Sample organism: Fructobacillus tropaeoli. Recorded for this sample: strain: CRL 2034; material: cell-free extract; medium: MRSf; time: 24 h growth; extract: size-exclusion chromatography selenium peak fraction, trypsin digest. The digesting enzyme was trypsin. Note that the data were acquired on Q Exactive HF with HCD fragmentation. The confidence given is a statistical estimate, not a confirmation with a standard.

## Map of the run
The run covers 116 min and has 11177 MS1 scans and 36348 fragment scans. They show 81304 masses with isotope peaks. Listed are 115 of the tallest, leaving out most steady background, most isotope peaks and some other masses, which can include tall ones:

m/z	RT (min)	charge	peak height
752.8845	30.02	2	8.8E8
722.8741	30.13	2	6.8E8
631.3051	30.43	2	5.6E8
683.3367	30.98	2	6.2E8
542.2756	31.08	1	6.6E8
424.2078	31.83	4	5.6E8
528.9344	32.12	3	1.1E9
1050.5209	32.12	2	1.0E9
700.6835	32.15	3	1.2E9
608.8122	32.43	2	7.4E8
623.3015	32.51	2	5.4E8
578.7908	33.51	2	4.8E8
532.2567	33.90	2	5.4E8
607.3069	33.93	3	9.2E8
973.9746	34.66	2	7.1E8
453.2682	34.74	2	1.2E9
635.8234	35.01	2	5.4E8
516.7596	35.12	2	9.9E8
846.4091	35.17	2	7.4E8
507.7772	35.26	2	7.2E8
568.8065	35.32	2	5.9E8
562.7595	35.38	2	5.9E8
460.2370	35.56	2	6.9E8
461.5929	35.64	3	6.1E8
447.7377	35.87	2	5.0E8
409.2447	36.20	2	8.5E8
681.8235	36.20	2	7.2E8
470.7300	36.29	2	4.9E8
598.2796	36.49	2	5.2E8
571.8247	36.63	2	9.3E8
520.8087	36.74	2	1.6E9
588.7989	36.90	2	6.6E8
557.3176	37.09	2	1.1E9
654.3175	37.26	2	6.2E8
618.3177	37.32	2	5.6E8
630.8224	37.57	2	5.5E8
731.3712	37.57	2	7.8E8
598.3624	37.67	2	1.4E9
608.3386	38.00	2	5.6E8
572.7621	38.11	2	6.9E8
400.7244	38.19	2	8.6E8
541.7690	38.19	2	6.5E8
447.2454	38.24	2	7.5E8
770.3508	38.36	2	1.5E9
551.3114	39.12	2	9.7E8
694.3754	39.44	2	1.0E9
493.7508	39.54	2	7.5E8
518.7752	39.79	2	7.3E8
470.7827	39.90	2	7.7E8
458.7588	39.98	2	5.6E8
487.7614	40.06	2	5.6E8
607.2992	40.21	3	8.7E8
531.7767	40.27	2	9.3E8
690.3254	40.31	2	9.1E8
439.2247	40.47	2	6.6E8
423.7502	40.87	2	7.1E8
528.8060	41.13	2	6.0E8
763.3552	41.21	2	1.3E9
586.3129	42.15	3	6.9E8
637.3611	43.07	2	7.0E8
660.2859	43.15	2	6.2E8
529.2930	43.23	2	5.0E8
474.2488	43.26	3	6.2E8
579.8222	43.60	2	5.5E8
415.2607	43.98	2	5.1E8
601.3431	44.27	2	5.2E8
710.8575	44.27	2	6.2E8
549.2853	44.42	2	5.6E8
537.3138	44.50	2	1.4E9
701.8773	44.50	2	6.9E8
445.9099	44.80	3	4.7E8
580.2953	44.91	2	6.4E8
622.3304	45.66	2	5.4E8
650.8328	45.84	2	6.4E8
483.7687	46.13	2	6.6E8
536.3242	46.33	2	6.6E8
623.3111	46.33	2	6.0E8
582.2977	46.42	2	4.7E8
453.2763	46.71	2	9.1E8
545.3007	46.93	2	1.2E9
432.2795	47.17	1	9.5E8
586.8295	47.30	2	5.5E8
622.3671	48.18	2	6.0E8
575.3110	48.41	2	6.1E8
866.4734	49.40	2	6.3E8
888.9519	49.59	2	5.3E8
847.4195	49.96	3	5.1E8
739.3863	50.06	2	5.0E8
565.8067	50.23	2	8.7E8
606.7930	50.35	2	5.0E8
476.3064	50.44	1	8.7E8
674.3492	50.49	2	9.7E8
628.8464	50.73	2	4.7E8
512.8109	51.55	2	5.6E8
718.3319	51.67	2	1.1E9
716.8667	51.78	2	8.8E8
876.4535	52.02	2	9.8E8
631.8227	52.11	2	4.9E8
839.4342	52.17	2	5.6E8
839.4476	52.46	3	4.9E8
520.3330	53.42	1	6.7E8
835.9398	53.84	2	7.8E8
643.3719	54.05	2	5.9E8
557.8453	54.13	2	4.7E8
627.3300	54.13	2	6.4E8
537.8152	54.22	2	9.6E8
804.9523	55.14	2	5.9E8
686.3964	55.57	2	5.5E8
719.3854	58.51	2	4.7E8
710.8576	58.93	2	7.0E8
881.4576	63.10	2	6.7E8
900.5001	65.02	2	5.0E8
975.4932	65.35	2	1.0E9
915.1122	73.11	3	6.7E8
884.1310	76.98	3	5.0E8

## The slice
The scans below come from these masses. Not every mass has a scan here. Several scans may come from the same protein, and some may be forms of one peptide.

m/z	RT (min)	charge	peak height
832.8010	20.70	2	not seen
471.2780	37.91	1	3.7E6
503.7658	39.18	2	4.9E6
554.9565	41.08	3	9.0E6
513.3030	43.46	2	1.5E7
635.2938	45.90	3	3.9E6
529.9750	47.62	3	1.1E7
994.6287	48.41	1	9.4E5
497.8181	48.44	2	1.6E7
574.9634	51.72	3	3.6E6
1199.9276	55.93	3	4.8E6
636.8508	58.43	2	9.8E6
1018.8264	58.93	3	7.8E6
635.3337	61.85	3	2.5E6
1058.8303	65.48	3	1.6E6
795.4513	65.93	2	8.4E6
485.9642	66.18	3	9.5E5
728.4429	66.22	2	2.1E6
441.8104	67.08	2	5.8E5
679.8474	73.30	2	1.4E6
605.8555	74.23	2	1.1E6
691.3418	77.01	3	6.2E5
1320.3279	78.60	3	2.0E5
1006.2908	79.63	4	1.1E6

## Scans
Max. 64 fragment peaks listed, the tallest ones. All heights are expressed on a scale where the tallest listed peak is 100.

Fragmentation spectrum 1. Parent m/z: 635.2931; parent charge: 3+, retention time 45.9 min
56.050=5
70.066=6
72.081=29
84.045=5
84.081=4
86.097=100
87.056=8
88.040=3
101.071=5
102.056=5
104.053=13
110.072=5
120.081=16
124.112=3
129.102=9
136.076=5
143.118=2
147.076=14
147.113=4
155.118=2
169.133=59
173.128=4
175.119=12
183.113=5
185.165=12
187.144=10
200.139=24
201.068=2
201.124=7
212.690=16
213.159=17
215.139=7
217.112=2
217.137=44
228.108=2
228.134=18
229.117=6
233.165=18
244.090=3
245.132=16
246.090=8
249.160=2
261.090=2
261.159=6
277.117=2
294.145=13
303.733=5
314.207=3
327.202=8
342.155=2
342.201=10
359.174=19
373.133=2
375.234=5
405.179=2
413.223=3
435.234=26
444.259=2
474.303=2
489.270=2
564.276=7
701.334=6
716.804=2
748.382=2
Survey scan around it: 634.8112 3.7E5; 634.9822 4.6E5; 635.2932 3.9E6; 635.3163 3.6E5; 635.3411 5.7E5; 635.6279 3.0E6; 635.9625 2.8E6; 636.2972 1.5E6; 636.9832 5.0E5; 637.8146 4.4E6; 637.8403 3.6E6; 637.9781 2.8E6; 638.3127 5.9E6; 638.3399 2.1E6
Fragment matches: {"Imm-P": 70.066, "Imm-V": 72.081, "Imm-E-H2O": 84.045, "Imm-L/I": 86.097, "Imm-N": 87.056, "Imm-D": 88.040, "Imm-Q": 101.071, "Imm-E": 102.056, "Imm-M": 104.053, "Imm-H": 110.072, "Imm-Y": 136.076, "y1": 175.119, "internal-LV-CO": 185.165, "internal-NL-CO": 200.139, "internal-VE-CO": 201.124, "internal-LV": 213.159, "a2": 217.137, "internal-NL": 228.134, "internal-VE": 229.117, "internal-DQ": 244.090, "b2": 245.132, "internal-MN": 246.090, "internal-NLV": 327.202, "internal-LVE": 342.201, "b3": 359.174, "internal-EDQ": 373.133, "y3": 435.234, "y4": 564.276, "y5": 701.334, "y11(2+)": 716.804}
Candidate peptides:
#1 LMNLVEEDQMHEPYR, probability 99%

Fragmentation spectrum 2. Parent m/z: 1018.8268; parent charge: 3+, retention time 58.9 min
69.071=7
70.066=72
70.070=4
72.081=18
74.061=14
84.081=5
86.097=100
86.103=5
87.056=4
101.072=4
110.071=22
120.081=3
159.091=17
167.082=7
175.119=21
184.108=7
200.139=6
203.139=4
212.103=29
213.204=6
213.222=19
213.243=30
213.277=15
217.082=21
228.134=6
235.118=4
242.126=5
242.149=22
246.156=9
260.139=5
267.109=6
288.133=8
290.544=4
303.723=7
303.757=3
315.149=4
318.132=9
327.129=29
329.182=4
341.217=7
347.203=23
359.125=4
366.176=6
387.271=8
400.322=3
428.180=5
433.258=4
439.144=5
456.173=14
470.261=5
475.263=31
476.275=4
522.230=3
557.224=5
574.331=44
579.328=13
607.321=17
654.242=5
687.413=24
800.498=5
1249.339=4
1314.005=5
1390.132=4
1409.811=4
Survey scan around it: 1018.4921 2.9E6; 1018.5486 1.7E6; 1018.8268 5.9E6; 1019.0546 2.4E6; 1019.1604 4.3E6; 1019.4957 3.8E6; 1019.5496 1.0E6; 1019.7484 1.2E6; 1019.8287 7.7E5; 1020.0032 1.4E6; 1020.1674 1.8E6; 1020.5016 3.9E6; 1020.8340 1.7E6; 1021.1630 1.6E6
Fragment matches: {"Imm-P": 70.066, "Imm-V": 72.081, "a1": 74.061, "Imm-L/I": 86.097, "Imm-N": 87.056, "Imm-Q": 101.072, "Imm-H": 110.071, "Imm-F": 120.081, "Imm-W": 159.091, "y1": 175.119, "internal-PN-CO": 184.108, "internal-QV-CO": 200.139, "internal-PN": 212.103, "b2": 217.082, "internal-QV": 228.134, "internal-HP": 235.118, "y2": 246.156, "internal-TW-CO": 260.139, "internal-TW": 288.133, "b3": 318.132, "internal-PND": 327.129, "internal-TNL": 329.182, "internal-NLI": 341.217, "y3": 347.203, "internal-PNDE": 456.173, "y4": 475.263, "y5": 574.331, "y6": 687.413, "y7": 800.498}
Candidate peptides:
#1 TDTWQVDHPFGADIPNDETNLIVQTAR as its M+1 isotope, probability 90%

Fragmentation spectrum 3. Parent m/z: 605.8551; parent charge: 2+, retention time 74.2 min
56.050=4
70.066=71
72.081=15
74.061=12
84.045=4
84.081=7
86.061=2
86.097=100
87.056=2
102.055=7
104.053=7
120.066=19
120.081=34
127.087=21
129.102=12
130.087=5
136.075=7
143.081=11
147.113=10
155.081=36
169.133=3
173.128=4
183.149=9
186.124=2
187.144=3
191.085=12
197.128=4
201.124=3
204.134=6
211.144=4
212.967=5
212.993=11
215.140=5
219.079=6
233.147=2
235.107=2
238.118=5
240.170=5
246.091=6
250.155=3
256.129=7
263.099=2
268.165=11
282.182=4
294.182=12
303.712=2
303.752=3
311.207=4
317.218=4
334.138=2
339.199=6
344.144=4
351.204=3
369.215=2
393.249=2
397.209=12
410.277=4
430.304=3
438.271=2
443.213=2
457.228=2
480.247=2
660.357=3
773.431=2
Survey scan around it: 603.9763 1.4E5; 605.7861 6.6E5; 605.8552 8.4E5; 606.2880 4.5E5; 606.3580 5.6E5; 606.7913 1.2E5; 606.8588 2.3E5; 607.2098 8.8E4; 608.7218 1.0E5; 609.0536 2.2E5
Fragment matches: {"Imm-P": 70.066, "Imm-V": 72.081, "Imm-K-NH3": 84.081, "Imm-L/I": 86.097, "a2": 127.087, "y1-H2O": 129.102, "y1-NH3": 130.087, "y1": 147.113, "b2": 155.081, "internal-PL-CO": 183.149, "y2-H2O": 186.124, "y2": 204.134, "internal-PL": 211.144, "a3": 240.170, "b3-H2O": 250.155, "b3": 268.165, "internal-PLA": 282.182, "a4": 311.207, "y3": 317.218, "b4": 339.199, "internal-LDD": 344.144, "a5": 410.277, "y4": 430.304, "b5": 438.271, "internal-VLDD": 443.213, "internal-LDDL": 457.228, "y6": 660.357}
Candidate peptides:
#1 GPLAVLDDLLGK, probability 99%

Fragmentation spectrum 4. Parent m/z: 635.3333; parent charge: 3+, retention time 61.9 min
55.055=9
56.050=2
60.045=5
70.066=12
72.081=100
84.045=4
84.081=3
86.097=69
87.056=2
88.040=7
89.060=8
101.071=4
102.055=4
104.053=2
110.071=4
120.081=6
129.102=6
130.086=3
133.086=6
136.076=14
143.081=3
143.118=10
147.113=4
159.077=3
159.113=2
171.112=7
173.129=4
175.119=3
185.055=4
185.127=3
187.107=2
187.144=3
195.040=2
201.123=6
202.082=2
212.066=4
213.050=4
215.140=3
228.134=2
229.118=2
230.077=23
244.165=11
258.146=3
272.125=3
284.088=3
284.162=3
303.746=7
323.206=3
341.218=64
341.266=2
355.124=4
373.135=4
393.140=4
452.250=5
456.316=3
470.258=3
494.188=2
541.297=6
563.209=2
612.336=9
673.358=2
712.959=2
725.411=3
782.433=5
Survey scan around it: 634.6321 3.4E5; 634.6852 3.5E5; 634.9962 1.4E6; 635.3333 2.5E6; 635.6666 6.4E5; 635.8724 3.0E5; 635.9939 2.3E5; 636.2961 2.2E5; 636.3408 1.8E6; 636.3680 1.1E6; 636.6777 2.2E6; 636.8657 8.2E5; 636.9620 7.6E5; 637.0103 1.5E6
Fragment matches: {"Imm-S": 60.045, "Imm-P": 70.066, "Imm-V": 72.081, "Imm-E-H2O": 84.045, "Imm-K-NH3": 84.081, "Imm-L/I": 86.097, "Imm-N": 87.056, "a1": 88.040, "Imm-E": 102.055, "y1-H2O": 129.102, "y1-NH3": 130.086, "Imm-Y": 136.076, "internal-AA": 143.081, "y1": 147.113, "internal-AS": 159.077, "internal-SV-CO": 159.113, "y3(2+)": 171.112, "internal-SL-CO": 173.129, "internal-LA": 185.127, "internal-SV": 187.107, "internal-SL": 201.123, "a2": 202.082, "b2-H2O": 212.066, "b2-NH3": 213.050, "internal-AVG": 228.134, "b2": 230.077, "y2": 244.165, "internal-ASV": 258.146, "internal-AAE": 272.125, "y3-H2O": 323.206, "y3": 341.218, "b3": 393.140, "y4-H2O": 452.250, "y4": 470.258, "b4": 494.188, "y5": 541.297, "b5-H2O": 563.209, "y6": 612.336, "y7": 725.411, "y8": 782.433}
Candidate peptides:
#1 DNYTSLASVAVGIAAEPPK as its M+1 isotope, probability 99%

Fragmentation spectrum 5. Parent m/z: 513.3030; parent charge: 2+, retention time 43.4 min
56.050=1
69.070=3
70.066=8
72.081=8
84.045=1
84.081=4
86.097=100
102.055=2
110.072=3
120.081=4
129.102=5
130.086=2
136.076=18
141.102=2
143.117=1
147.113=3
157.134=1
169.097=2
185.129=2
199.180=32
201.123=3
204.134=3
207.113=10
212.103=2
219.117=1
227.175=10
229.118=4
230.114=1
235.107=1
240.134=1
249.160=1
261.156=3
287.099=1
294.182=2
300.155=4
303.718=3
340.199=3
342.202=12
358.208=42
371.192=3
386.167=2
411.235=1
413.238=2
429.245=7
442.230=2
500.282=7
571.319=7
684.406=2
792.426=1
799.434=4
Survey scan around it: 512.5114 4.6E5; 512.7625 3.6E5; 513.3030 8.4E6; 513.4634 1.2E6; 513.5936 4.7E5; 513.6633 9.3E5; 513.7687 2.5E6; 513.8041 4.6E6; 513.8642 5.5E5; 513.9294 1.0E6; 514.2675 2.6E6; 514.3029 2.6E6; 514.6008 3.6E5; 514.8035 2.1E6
Fragment matches: {"Imm-P": 70.066, "Imm-K-NH3": 84.081, "Imm-L/I": 86.097, "y1-H2O": 129.102, "y1-NH3": 130.086, "internal-AP-CO": 141.102, "y1": 147.113, "internal-LA-CO": 157.134, "internal-AP": 169.097, "internal-LA": 185.129, "a2": 199.180, "internal-LD-CO": 201.123, "y2": 204.134, "internal-PGG": 212.103, "b2": 227.175, "internal-LD": 229.118, "internal-AAP": 240.134, "y3": 261.156, "internal-DLA": 300.155, "y4-H2O": 340.199, "b3": 342.202, "y4": 358.208, "internal-DLAA": 371.192, "internal-LDLA": 413.238, "y5": 429.245, "y6": 500.282, "y7": 571.319, "y8": 684.406, "y9": 799.434}
Candidate peptides:
#1 ILDLAAAPGGK, probability 99%

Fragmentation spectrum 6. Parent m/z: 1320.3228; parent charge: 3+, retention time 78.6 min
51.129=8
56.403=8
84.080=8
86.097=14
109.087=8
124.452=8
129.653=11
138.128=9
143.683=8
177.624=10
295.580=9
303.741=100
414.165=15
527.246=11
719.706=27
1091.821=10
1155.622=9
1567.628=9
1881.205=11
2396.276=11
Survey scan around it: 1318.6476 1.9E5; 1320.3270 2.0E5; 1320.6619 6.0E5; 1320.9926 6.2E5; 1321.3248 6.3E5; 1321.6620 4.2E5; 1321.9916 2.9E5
Fragment matches: no assignments
Candidate peptides: unknown

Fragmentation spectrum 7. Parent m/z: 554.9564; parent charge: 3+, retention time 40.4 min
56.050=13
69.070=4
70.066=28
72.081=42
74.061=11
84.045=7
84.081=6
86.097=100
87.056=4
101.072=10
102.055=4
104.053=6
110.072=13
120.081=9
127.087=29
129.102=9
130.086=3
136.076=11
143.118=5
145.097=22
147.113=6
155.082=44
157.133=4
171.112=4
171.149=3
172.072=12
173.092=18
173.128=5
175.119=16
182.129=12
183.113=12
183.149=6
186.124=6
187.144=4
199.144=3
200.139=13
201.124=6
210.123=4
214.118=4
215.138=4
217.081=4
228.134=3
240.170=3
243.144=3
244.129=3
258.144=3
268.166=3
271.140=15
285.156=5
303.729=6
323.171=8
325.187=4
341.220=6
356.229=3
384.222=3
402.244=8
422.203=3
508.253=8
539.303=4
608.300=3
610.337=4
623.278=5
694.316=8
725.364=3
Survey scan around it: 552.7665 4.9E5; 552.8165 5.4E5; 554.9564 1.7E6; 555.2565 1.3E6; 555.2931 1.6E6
Fragment matches: {"Imm-P": 70.066, "Imm-V": 72.081, "Imm-T": 74.061, "Imm-E-H2O": 84.045, "Imm-L/I": 86.097, "Imm-N": 87.056, "Imm-E": 102.055, "Imm-H": 110.072, "a2": 127.087, "internal-IG-CO": 143.118, "b2": 155.082, "internal-IG": 171.112, "internal-VV-CO": 171.149, "internal-GN": 172.072, "internal-VT-CO": 173.128, "y1": 175.119, "internal-VT-H2O": 183.113, "internal-NV-CO": 186.124, "internal-VV": 199.144, "internal-VT": 201.124, "internal-NV": 214.118, "internal-GAV": 228.134, "a3": 240.170, "b3": 268.166, "internal-GNV": 271.140, "internal-IGN": 285.156, "b4": 325.187, "internal-IGNV": 384.222, "y4": 402.244, "b5-NH3": 422.203, "y5": 539.303, "y6": 610.337, "y7": 725.364}
Candidate peptides:
#1 GPIGNVVTEADAHGAVR, probability 99%

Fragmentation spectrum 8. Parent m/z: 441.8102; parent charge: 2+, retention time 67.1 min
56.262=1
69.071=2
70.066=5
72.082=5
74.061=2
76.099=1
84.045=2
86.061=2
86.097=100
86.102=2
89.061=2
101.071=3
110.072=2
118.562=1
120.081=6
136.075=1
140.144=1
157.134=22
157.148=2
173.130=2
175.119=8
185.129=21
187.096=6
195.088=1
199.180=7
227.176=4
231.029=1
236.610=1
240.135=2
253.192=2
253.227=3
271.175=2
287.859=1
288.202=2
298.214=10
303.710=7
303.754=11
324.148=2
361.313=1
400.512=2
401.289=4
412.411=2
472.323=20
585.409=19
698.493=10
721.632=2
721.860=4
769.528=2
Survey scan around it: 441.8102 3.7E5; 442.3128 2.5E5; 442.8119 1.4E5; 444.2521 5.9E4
Fragment matches: {"Imm-L/I": 86.097, "a2": 157.134, "y1": 175.119, "b2": 185.129, "internal-IL-CO": 199.180, "internal-IL": 227.176, "y2-NH3": 271.175, "y2": 288.202, "b3": 298.214, "y3": 401.289, "y4": 472.323, "y5": 585.409, "y6": 698.493, "y7": 769.528}
Candidate peptides:
#1 LAILALLR, probability 99%

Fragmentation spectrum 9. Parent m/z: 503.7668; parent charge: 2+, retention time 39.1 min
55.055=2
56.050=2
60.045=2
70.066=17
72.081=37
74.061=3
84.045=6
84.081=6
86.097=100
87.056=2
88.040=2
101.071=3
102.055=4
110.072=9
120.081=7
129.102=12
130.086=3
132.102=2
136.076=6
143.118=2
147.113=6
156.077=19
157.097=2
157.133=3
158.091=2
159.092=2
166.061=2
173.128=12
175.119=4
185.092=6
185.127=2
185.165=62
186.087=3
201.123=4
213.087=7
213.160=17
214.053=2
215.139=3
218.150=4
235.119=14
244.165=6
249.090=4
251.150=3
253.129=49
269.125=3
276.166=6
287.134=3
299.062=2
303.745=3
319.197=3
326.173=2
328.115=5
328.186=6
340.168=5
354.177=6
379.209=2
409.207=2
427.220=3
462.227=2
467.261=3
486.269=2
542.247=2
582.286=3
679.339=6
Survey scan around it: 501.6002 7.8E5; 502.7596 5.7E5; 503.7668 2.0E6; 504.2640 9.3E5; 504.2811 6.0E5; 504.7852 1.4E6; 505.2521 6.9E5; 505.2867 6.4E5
Fragment matches: {"Imm-P": 70.066, "Imm-V": 72.081, "Imm-T": 74.061, "Imm-L/I": 86.097, "Imm-D": 88.040, "Imm-H": 110.072, "y1": 156.077, "internal-DP-CO": 185.092, "a2": 185.165, "internal-DP": 213.087, "b2": 213.160, "internal-IT": 215.139, "y2-H2O": 235.119, "y2": 253.129, "internal-PDI": 326.173, "internal-DPD": 328.115, "b3": 328.186, "y3": 354.177, "internal-PDIT": 427.220, "y4": 467.261, "y5": 582.286, "y6": 679.339}
Candidate peptides:
#1 LVDPDITPH, probability 90%

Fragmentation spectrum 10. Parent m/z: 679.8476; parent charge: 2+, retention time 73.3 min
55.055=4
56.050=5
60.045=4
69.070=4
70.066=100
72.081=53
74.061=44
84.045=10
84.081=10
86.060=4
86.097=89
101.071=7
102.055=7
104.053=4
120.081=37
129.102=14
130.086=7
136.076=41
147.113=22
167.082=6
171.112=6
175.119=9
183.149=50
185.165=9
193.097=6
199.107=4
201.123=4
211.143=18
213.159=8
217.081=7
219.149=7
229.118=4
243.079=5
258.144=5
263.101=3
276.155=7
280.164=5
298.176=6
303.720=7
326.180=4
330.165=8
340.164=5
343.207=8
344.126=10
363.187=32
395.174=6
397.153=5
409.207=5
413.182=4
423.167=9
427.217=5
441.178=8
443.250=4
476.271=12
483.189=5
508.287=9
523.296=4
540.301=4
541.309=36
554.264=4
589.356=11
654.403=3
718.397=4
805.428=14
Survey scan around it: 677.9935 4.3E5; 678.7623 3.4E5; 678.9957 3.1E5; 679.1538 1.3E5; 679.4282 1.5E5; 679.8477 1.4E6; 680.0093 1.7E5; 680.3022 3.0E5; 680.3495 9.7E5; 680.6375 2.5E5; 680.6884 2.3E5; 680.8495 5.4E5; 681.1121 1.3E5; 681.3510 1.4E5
Fragment matches: {"Imm-S": 60.045, "Imm-P": 70.066, "Imm-T": 74.061, "a1": 84.045, "Imm-K-NH3": 84.081, "Imm-L/I": 86.097, "Imm-Q": 101.071, "Imm-E": 102.055, "Imm-M": 104.053, "y1-H2O": 129.102, "y1-NH3": 130.086, "y1": 147.113, "internal-TP-CO": 171.112, "internal-PL-CO": 183.149, "internal-TP": 199.107, "internal-LS": 201.123, "internal-PL": 211.143, "internal-SE": 217.081, "b2": 243.079, "y2-H2O": 258.144, "y2": 276.155, "internal-PLS-H2O": 280.164, "internal-PLS": 298.176, "internal-LSE": 330.165, "b3": 344.126, "y3": 363.187, "a4": 413.182, "b4-H2O": 423.167, "internal-PLSE": 427.217, "b4": 441.178, "internal-LSEL": 443.250, "y4": 476.271, "y9(2+)": 508.287, "internal-PLSEL": 540.301, "b5": 554.264, "y5": 589.356, "y6": 718.397, "y7": 805.428}
Candidate peptides:
#1 (pyro)-QMTPLSELLSEK, probability 99%

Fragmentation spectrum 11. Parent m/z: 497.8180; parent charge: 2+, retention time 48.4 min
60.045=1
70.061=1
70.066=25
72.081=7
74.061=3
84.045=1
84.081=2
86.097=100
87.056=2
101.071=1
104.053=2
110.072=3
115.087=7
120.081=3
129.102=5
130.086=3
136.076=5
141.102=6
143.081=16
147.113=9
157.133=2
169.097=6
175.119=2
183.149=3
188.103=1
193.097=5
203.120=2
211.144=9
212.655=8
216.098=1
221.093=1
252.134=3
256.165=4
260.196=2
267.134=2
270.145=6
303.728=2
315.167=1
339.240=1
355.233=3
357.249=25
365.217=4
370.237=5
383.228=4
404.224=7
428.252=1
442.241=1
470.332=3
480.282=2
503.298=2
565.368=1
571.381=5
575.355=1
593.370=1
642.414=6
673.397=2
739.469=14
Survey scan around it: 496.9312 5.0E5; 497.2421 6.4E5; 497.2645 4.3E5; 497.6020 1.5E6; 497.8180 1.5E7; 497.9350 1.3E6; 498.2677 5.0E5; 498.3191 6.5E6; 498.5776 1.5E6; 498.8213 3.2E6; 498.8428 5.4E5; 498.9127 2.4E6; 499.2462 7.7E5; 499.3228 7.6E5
Fragment matches: {"Imm-P": 70.066, "Imm-T": 74.061, "Imm-K-NH3": 84.081, "Imm-L/I": 86.097, "a2": 115.087, "y1-H2O": 129.102, "y1-NH3": 130.086, "internal-PA-CO": 141.102, "b2": 143.081, "y1": 147.113, "internal-PA": 169.097, "internal-LP-CO": 183.149, "internal-LP": 211.144, "internal-PAT-H2O": 252.134, "b3": 256.165, "y2": 260.196, "internal-PAT": 270.145, "y3-H2O": 339.240, "y3": 357.249, "y7(2+)": 370.237, "internal-LPAT": 383.228, "y4": 470.332, "internal-PATLP": 480.282, "y5": 571.381, "y6": 642.414, "y7": 739.469}
Candidate peptides:
#1 AALPATLPLK, probability 99%

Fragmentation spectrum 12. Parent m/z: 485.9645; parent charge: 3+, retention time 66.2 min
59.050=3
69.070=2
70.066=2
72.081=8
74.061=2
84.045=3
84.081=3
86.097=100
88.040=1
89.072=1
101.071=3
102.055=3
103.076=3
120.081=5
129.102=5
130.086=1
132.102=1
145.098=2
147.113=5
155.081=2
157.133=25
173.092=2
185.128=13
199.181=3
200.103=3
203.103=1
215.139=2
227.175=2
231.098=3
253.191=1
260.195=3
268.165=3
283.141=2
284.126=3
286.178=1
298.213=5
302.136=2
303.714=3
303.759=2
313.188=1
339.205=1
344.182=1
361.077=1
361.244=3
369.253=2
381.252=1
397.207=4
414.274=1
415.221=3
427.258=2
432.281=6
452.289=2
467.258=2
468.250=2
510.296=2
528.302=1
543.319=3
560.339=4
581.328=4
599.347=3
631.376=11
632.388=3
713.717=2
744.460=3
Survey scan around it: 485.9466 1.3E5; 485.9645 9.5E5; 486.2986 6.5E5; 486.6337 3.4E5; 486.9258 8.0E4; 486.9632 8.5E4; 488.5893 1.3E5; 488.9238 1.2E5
Fragment matches: {"y1(2+)": 74.061, "Imm-E-H2O": 84.045, "Imm-K-NH3": 84.081, "Imm-L/I": 86.097, "Imm-Q": 101.071, "Imm-E": 102.055, "y1-H2O": 129.102, "y1-NH3": 130.086, "internal-AT-CO": 145.098, "y1": 147.113, "internal-AT-H2O": 155.081, "a2": 157.133, "internal-AT": 173.092, "b2": 185.128, "internal-LL-CO": 199.181, "internal-AQ": 200.103, "internal-TE-CO": 203.103, "internal-TL": 215.139, "internal-LL": 227.175, "internal-TE": 231.098, "y2": 260.195, "internal-LAT-H2O": 268.165, "internal-ATE-H2O": 284.126, "internal-LAT": 286.178, "b3": 298.213, "internal-ATE": 302.136, "internal-LAQ": 313.188, "internal-TEI": 344.182, "y3": 361.244, "b4": 369.253, "y4-H2O": 414.274, "internal-LATE": 415.221, "internal-EILA": 427.258, "y4": 432.281, "b5-H2O": 452.289, "y5-NH3": 543.319, "y5": 560.339, "b6-H2O": 581.328, "y6": 631.376, "y7": 744.460}
Candidate peptides:
#1 ALLATEILAQATLK, probability 99%

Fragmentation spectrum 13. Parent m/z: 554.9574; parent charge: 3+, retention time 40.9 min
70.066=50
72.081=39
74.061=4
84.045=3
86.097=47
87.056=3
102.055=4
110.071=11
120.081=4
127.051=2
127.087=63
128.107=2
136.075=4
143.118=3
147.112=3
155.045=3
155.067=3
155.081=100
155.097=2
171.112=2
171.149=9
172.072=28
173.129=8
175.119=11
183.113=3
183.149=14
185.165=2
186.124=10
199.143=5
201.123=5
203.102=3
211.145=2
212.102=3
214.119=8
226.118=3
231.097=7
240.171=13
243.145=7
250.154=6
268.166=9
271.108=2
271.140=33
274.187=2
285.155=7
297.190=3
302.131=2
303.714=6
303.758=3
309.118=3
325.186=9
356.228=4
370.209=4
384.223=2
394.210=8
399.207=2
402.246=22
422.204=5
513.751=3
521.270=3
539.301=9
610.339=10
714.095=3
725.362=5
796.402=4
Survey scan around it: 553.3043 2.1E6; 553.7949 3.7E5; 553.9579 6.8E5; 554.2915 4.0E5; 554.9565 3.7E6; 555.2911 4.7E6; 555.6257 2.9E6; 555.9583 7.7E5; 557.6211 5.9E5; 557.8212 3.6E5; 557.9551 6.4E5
Same precursor as scan 7 and at about the same time. Recurring here: that scan's b2, b3, b4, y1, y4, y5, y6 and y7.
Fragment matches: {"Imm-P": 70.066, "Imm-V": 72.081, "Imm-T": 74.061, "Imm-E-H2O": 84.045, "Imm-L/I": 86.097, "Imm-N": 87.056, "Imm-E": 102.055, "Imm-H": 110.071, "a2": 127.087, "internal-IG-CO": 143.118, "b2": 155.081, "internal-IG": 171.112, "internal-VV-CO": 171.149, "internal-GN": 172.072, "internal-VT-CO": 173.129, "y1": 175.119, "internal-VT-H2O": 183.113, "internal-PI-CO": 183.149, "internal-NV-CO": 186.124, "internal-VV": 199.143, "internal-VT": 201.123, "internal-TE-CO": 203.102, "internal-PI": 211.145, "internal-NV": 214.119, "internal-TE": 231.097, "a3": 240.171, "b3-H2O": 250.154, "b3": 268.166, "internal-GNV": 271.140, "y2": 274.187, "internal-IGN": 285.155, "a4": 297.190, "b4": 325.186, "internal-GNVV": 370.209, "internal-IGNV": 384.223, "y4": 402.246, "b5-NH3": 422.204, "y10(2+)": 513.751, "b6-NH3": 521.270, "y5": 539.301, "y6": 610.339, "y7": 725.362, "y8": 796.402}
Candidate peptides:
#1 GPIGNVVTEADAHGAVR, probability 99%

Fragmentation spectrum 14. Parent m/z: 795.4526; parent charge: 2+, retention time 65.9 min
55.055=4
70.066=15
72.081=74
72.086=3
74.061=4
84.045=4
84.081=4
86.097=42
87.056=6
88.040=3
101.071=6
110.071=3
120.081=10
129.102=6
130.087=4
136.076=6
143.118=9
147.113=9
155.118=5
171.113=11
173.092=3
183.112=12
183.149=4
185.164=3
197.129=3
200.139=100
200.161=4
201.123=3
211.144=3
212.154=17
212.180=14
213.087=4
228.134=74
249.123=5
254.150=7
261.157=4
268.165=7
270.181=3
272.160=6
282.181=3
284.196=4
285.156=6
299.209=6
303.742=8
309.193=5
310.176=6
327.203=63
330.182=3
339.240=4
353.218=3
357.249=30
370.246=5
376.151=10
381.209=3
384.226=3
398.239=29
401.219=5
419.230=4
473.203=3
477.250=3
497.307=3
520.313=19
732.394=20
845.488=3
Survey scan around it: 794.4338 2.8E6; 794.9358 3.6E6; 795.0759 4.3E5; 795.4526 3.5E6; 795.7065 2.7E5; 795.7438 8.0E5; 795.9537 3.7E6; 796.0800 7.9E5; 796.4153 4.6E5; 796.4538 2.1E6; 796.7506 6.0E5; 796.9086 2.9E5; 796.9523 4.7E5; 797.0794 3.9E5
Fragment matches: {"Imm-P": 70.066, "Imm-V": 72.081, "Imm-T": 74.061, "Imm-K-NH3": 84.081, "Imm-L/I": 86.097, "a1": 87.056, "Imm-D": 88.040, "Imm-F": 120.081, "y1-H2O": 129.102, "y1-NH3": 130.087, "Imm-Y": 136.076, "internal-VA-CO": 143.118, "y1": 147.113, "internal-VA": 171.113, "internal-VT-H2O": 183.112, "internal-IP-CO": 183.149, "a2": 200.139, "internal-VT": 201.123, "internal-IP": 211.144, "internal-PD": 213.087, "b2": 228.134, "internal-TF": 249.123, "internal-AVT-H2O": 254.150, "internal-VAV": 270.181, "internal-AVT": 272.160, "internal-LVA": 284.196, "a3": 299.209, "b3-H2O": 309.193, "b3-NH3": 310.176, "b3": 327.203, "y3-H2O": 339.240, "y3": 357.249, "a4": 370.246, "internal-PDY": 376.151, "b4-NH3": 381.209, "b4": 398.239, "internal-AVTF": 419.230, "internal-PDYP": 473.203, "b5": 497.307, "y4": 520.313, "y6": 732.394}
Candidate peptides:
#1 NLVAVTFIPDYPLK, probability 99%

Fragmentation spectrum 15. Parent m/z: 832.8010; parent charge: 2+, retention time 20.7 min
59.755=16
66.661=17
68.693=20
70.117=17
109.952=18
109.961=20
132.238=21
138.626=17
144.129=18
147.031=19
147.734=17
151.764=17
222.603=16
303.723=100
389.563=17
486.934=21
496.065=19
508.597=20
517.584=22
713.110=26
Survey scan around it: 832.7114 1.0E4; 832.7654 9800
Fragment matches: no assignments
Candidate peptides: unidentified

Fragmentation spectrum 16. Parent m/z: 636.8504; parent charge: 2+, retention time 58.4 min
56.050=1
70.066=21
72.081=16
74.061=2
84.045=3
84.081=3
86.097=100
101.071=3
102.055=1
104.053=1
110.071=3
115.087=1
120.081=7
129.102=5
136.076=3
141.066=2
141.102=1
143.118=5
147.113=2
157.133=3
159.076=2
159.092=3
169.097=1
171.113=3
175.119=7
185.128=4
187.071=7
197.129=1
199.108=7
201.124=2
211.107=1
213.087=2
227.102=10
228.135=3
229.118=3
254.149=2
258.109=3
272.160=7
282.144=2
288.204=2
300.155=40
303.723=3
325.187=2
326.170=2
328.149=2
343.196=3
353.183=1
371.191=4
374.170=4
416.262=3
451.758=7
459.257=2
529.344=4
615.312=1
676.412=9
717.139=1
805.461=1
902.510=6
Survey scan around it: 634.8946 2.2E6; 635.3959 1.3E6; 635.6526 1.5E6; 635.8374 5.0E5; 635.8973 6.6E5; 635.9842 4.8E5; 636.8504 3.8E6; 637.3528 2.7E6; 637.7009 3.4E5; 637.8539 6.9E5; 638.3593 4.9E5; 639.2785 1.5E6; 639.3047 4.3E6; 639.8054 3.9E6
Fragment matches: {"Imm-P": 70.066, "Imm-E-H2O": 84.045, "Imm-L/I": 86.097, "Imm-Q": 101.071, "Imm-E": 102.055, "Imm-F": 120.081, "internal-AP-CO": 141.102, "internal-LA-CO": 157.133, "a2": 159.076, "internal-AP": 169.097, "y1": 175.119, "internal-LA": 185.128, "b2": 187.071, "internal-PE-CO": 199.108, "internal-DL-CO": 201.124, "internal-PE": 227.102, "internal-DL": 229.118, "a3": 272.160, "b3-H2O": 282.144, "y2": 288.204, "b3": 300.155, "a4": 343.196, "b4-H2O": 353.183, "b4": 371.191, "internal-PEF": 374.170, "y3": 416.262, "y7(2+)": 451.758, "y4": 529.344, "internal-PEFLQ": 615.312, "y5": 676.412, "y6": 805.461, "y7": 902.510}
Candidate peptides:
#1 ADLAPEFLQIR, probability 99%

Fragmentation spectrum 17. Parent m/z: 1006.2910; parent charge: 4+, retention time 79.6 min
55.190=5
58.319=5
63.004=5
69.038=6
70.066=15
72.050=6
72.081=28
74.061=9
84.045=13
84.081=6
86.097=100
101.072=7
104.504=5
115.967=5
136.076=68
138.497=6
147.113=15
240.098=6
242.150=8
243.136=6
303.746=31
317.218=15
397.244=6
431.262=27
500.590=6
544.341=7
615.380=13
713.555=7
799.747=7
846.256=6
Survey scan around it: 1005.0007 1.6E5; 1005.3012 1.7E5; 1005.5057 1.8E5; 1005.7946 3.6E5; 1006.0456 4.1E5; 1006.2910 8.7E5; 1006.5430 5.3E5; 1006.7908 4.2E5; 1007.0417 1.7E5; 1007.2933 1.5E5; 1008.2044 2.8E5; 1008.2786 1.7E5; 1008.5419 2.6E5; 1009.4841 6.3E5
Fragment matches: {"Imm-P": 70.066, "Imm-V": 72.081, "y1(2+)": 74.061, "Imm-E-H2O": 84.045, "Imm-K-NH3": 84.081, "Imm-L/I": 86.097, "Imm-Q": 101.072, "Imm-Y": 136.076, "y1": 147.113, "internal-QL": 242.150, "internal-LE": 243.136, "y3": 317.218, "internal-PTVV": 397.244, "y4": 431.262, "y5": 544.341, "y6": 615.380}
Candidate peptides:
#1 ALAHSLGLAGTYLSGAGPTVVSLVEQENADQLLEAINGLK as its M+2 isotope, probability 60%

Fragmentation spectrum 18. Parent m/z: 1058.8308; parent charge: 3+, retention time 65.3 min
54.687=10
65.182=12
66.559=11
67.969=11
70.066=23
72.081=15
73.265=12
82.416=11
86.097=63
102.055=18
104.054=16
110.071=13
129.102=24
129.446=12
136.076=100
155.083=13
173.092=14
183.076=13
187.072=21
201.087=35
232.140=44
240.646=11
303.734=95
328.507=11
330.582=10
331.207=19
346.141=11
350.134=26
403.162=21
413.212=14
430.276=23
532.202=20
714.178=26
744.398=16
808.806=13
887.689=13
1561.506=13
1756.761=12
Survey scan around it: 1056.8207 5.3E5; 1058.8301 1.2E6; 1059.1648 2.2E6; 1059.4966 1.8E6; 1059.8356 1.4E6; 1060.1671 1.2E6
Fragment matches: {"Imm-P": 70.066, "Imm-V": 72.081, "Imm-L/I": 86.097, "a1": 102.055, "Imm-M": 104.054, "Imm-H": 110.071, "Imm-Y": 136.076, "a2": 173.092, "b2-H2O": 183.076, "internal-GE": 187.072, "b2": 201.087, "y2": 232.140, "y3": 331.207, "b3-H2O": 346.141, "internal-YGE": 350.134, "b4-H2O": 403.162, "y4": 430.276, "b5-H2O": 532.202, "y8": 744.398}
Candidate peptides:
#1 EAYGEMLATLPSHEVQAMIDEDGGAEVVGR, probability 60%

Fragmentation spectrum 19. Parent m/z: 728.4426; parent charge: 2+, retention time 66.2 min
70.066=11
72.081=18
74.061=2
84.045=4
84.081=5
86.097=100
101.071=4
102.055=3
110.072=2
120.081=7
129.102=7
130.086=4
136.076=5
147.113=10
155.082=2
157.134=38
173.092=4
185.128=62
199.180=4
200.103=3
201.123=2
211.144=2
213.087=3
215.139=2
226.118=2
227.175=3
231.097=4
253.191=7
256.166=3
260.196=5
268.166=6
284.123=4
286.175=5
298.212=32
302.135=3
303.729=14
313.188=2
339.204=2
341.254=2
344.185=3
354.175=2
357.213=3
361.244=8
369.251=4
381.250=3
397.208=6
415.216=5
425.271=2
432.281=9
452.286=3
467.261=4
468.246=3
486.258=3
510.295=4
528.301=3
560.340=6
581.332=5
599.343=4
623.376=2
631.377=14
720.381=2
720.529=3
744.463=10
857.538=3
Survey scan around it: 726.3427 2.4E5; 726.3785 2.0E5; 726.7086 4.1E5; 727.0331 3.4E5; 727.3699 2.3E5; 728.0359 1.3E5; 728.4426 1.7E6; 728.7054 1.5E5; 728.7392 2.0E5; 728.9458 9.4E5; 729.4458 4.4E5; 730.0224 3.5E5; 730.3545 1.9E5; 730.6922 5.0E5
Same neutral mass as scan 12, at another charge and at about the same time. The peaks in common include that scan's b4, y1, y2, y3, y4, y5, y6 and y7.
Fragment matches: {"Imm-T": 74.061, "Imm-E-H2O": 84.045, "Imm-K-NH3": 84.081, "Imm-L/I": 86.097, "Imm-Q": 101.071, "Imm-E": 102.055, "y1-H2O": 129.102, "y1-NH3": 130.086, "y1": 147.113, "internal-AT-H2O": 155.082, "a2": 157.134, "internal-AT": 173.092, "b2": 185.128, "internal-LL-CO": 199.180, "internal-AQ": 200.103, "internal-TE-H2O": 213.087, "internal-TL": 215.139, "internal-LL": 227.175, "internal-TE": 231.097, "y2": 260.196, "internal-LAT-H2O": 268.166, "internal-ATE-H2O": 284.123, "internal-LAT": 286.175, "b3": 298.212, "internal-ATE": 302.135, "internal-LAQ": 313.188, "a4": 341.254, "y3": 361.244, "b4": 369.251, "internal-LATE": 415.216, "y4": 432.281, "b5-H2O": 452.286, "y5": 560.340, "b6-H2O": 581.332, "b6": 599.343, "y6": 631.377, "y7": 744.463, "y8": 857.538}
Candidate peptides:
#1 ALLATEILAQATLK, probability 99%

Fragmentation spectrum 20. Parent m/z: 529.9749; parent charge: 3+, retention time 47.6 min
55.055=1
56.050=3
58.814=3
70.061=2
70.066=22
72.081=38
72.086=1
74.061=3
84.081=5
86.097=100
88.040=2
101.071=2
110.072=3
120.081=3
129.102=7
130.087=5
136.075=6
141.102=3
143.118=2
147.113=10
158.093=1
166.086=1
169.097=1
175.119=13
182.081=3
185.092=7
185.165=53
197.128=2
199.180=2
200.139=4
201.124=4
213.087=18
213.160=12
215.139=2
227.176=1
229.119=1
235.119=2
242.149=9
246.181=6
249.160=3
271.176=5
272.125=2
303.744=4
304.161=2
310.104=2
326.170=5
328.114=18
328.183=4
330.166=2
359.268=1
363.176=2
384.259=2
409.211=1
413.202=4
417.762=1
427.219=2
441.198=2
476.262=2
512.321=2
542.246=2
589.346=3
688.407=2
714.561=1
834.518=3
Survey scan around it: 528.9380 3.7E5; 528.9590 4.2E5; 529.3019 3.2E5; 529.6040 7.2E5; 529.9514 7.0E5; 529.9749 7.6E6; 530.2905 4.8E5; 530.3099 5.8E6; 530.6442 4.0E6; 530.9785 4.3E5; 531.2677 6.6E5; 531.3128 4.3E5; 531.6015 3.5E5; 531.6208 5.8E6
Compared with scan 9, this peptide measures about 581.38 Da heavier. Shared peaks include that scan's b2 and b3. Shifted by that mass: scan 9's y2 to 834.518 (y7 here).
Fragment matches: {"Imm-P": 70.066, "Imm-V": 72.081, "y1(2+)": 74.061, "Imm-K-NH3": 84.081, "Imm-L/I": 86.097, "Imm-D": 88.040, "Imm-Q": 101.071, "Imm-H": 110.072, "y1-H2O": 129.102, "y1-NH3": 130.087, "y1": 147.113, "internal-DP-CO": 185.092, "a2": 185.165, "internal-IT-H2O": 197.128, "internal-LI-CO": 199.180, "internal-DI-CO": 201.124, "internal-DP": 213.087, "b2": 213.160, "internal-IT": 215.139, "internal-LI": 227.176, "internal-DI": 229.119, "internal-PH": 235.119, "internal-QL": 242.149, "y2": 246.181, "internal-PDI": 326.170, "internal-DPD": 328.114, "b3": 328.183, "internal-DIT": 330.166, "y3": 359.268, "internal-PHQ": 363.176, "y7(2+)": 417.762, "internal-PDIT": 427.219, "internal-DPDI": 441.198, "internal-PHQL": 476.262, "internal-PHQLI": 589.346, "y7": 834.518}
Candidate peptides:
#1 LVDPDITPHQLIVK, probability 90%

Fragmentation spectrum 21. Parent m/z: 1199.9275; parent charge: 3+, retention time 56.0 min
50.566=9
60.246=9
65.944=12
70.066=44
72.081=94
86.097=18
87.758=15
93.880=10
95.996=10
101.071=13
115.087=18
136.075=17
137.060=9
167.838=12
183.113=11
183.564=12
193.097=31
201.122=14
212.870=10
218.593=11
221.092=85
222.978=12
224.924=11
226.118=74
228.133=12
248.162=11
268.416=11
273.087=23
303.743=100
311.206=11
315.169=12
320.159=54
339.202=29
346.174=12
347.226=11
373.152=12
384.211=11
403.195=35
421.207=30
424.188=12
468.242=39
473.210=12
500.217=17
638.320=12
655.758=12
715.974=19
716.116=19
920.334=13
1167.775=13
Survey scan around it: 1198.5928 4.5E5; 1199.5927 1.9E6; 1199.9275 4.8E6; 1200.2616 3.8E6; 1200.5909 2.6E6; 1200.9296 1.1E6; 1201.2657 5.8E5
Fragment matches: {"Imm-P": 70.066, "Imm-V": 72.081, "Imm-L/I": 86.097, "Imm-Q": 101.071, "Imm-Y": 136.075, "a2": 193.097, "b2": 221.092, "internal-VAG": 228.133, "y2": 248.162, "b3": 320.159, "internal-PQL": 339.202, "y3": 347.226, "b4-H2O": 403.195, "b4": 421.207, "internal-PQLE": 468.242}
Candidate peptides:
#1 GYVTNPQLEPIVNDDDQLNVAGAVGNHGSFQVTK as its M+1 isotope, probability 55%

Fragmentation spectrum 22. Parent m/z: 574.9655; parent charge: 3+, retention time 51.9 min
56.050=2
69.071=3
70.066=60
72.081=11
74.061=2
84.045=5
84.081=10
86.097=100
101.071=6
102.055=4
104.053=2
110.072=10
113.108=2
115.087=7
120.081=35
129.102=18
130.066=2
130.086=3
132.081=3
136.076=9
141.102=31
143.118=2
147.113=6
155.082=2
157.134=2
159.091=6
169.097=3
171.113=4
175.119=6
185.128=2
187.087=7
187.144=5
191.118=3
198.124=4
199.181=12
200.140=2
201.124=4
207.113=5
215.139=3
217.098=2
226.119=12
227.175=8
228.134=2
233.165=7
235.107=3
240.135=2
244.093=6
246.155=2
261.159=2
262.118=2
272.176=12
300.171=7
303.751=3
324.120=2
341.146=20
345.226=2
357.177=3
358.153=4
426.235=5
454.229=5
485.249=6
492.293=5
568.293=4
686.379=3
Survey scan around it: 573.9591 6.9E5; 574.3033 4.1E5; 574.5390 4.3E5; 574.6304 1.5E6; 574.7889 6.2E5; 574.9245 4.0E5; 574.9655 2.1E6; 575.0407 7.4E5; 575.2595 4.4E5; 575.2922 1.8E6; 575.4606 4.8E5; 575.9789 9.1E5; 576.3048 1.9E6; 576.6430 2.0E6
Fragment matches: {"Imm-P": 70.066, "Imm-V": 72.081, "Imm-E-H2O": 84.045, "Imm-L/I": 86.097, "Imm-Q": 101.071, "Imm-E": 102.055, "Imm-H": 110.072, "Imm-F": 120.081, "internal-VA-CO": 143.118, "internal-PG": 155.082, "Imm-W": 159.091, "internal-VA": 171.113, "y1": 175.119, "internal-PQ-CO": 198.124, "internal-PQ": 226.119, "internal-QD": 244.093, "y2": 246.155, "a2": 272.176, "b2": 300.171, "internal-PQD": 341.146, "y3": 345.226, "internal-QDL": 357.177, "internal-PQDL": 454.229, "y9(2+)": 485.249, "y4": 492.293, "y6": 686.379}
Candidate peptides:
#1 LWPQDLPGEGHFVAR as its M+1 isotope, probability 55%

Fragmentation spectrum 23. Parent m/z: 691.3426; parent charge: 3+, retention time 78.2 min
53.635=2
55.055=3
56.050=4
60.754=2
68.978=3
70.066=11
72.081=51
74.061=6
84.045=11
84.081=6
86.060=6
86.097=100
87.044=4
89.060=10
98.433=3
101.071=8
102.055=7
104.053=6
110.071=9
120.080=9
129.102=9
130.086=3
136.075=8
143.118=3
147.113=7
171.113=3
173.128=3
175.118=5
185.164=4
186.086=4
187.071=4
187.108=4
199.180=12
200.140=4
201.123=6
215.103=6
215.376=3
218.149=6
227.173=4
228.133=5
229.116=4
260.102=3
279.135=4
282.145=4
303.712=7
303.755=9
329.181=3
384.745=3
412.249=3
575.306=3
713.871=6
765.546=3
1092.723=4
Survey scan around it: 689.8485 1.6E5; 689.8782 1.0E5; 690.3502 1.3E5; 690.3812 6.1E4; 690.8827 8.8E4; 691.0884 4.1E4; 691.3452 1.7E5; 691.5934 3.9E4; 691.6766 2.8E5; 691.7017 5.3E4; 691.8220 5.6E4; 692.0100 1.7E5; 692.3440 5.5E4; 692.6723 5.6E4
Fragment matches: no assignments
Candidate peptides: not identified

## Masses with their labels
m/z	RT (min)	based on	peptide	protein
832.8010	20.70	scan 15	unknown	-
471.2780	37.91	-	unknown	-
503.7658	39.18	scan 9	LVDPDITPH	thrB
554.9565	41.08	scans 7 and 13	GPIGNVVTEADAHGAVR	hslO
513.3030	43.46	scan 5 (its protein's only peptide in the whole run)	ILDLAAAPGGK	NOL1/NOP2/FMU family (Ncl1) (A0A3F3HCZ1) (rests on one peptide)
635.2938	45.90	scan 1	LMNLVEEDQMHEPYR	thrB
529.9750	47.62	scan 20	LVDPDITPHQLIVK	thrB
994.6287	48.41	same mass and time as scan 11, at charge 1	AALPATLPLK	thrB
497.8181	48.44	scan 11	AALPATLPLK	thrB
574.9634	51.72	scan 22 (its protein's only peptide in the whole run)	LWPQDLPGEGHFVAR as its M+1 isotope (uncertain)	NOL1/NOP2/FMU family (Ncl1) (A0A3F3HCZ1), if the peptide is right (rests on one peptide)
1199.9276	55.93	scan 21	GYVTNPQLEPIVNDDDQLNVAGAVGNHGSFQVTK as its M+1 isotope (uncertain)	hslO, if the peptide is right
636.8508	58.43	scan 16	ADLAPEFLQIR	thrB
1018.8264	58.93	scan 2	TDTWQVDHPFGADIPNDETNLIVQTAR as its M+1 isotope	thrB
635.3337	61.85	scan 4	DNYTSLASVAVGIAAEPPK as its M+1 isotope	hslO
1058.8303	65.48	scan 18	EAYGEMLATLPSHEVQAMIDEDGGAEVVGR (uncertain)	hslO, if the peptide is right
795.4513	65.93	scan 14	NLVAVTFIPDYPLK	thrB
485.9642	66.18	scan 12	ALLATEILAQATLK	hslO
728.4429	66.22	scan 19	ALLATEILAQATLK	hslO
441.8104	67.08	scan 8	LAILALLR	ArsR family transcriptional regulator (A0A3F3H9D9)
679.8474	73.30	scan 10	(pyro)-QMTPLSELLSEK	hslO
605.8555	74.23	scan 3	GPLAVLDDLLGK	hslO
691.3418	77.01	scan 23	unknown	-
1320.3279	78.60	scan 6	unknown	-
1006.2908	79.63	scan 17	ALAHSLGLAGTYLSGAGPTVVSLVEQENADQLLEAINGLK as its M+2 isotope (uncertain)	thrB, if the peptide is right

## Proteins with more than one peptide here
- Scans 1, 2, 9, 11, 14, 16 and 20: 7 peptides of Homoserine kinase (thrB, A0A3F3H7D6). These scans cover residues 36-76, 154-167, 173-182 and 206-231 of its 293 residues. Scan 17 may belong here too.
- Scans 3, 4, 7, 10, 12, 13 and 19: 5 peptides of 33 kDa chaperonin (hslO, A0ABN9YQT4). These scans cover residues 46-59, 72-88, 199-210 and 212-242 of its 316 residues. Scans 18 and 21 may belong here too.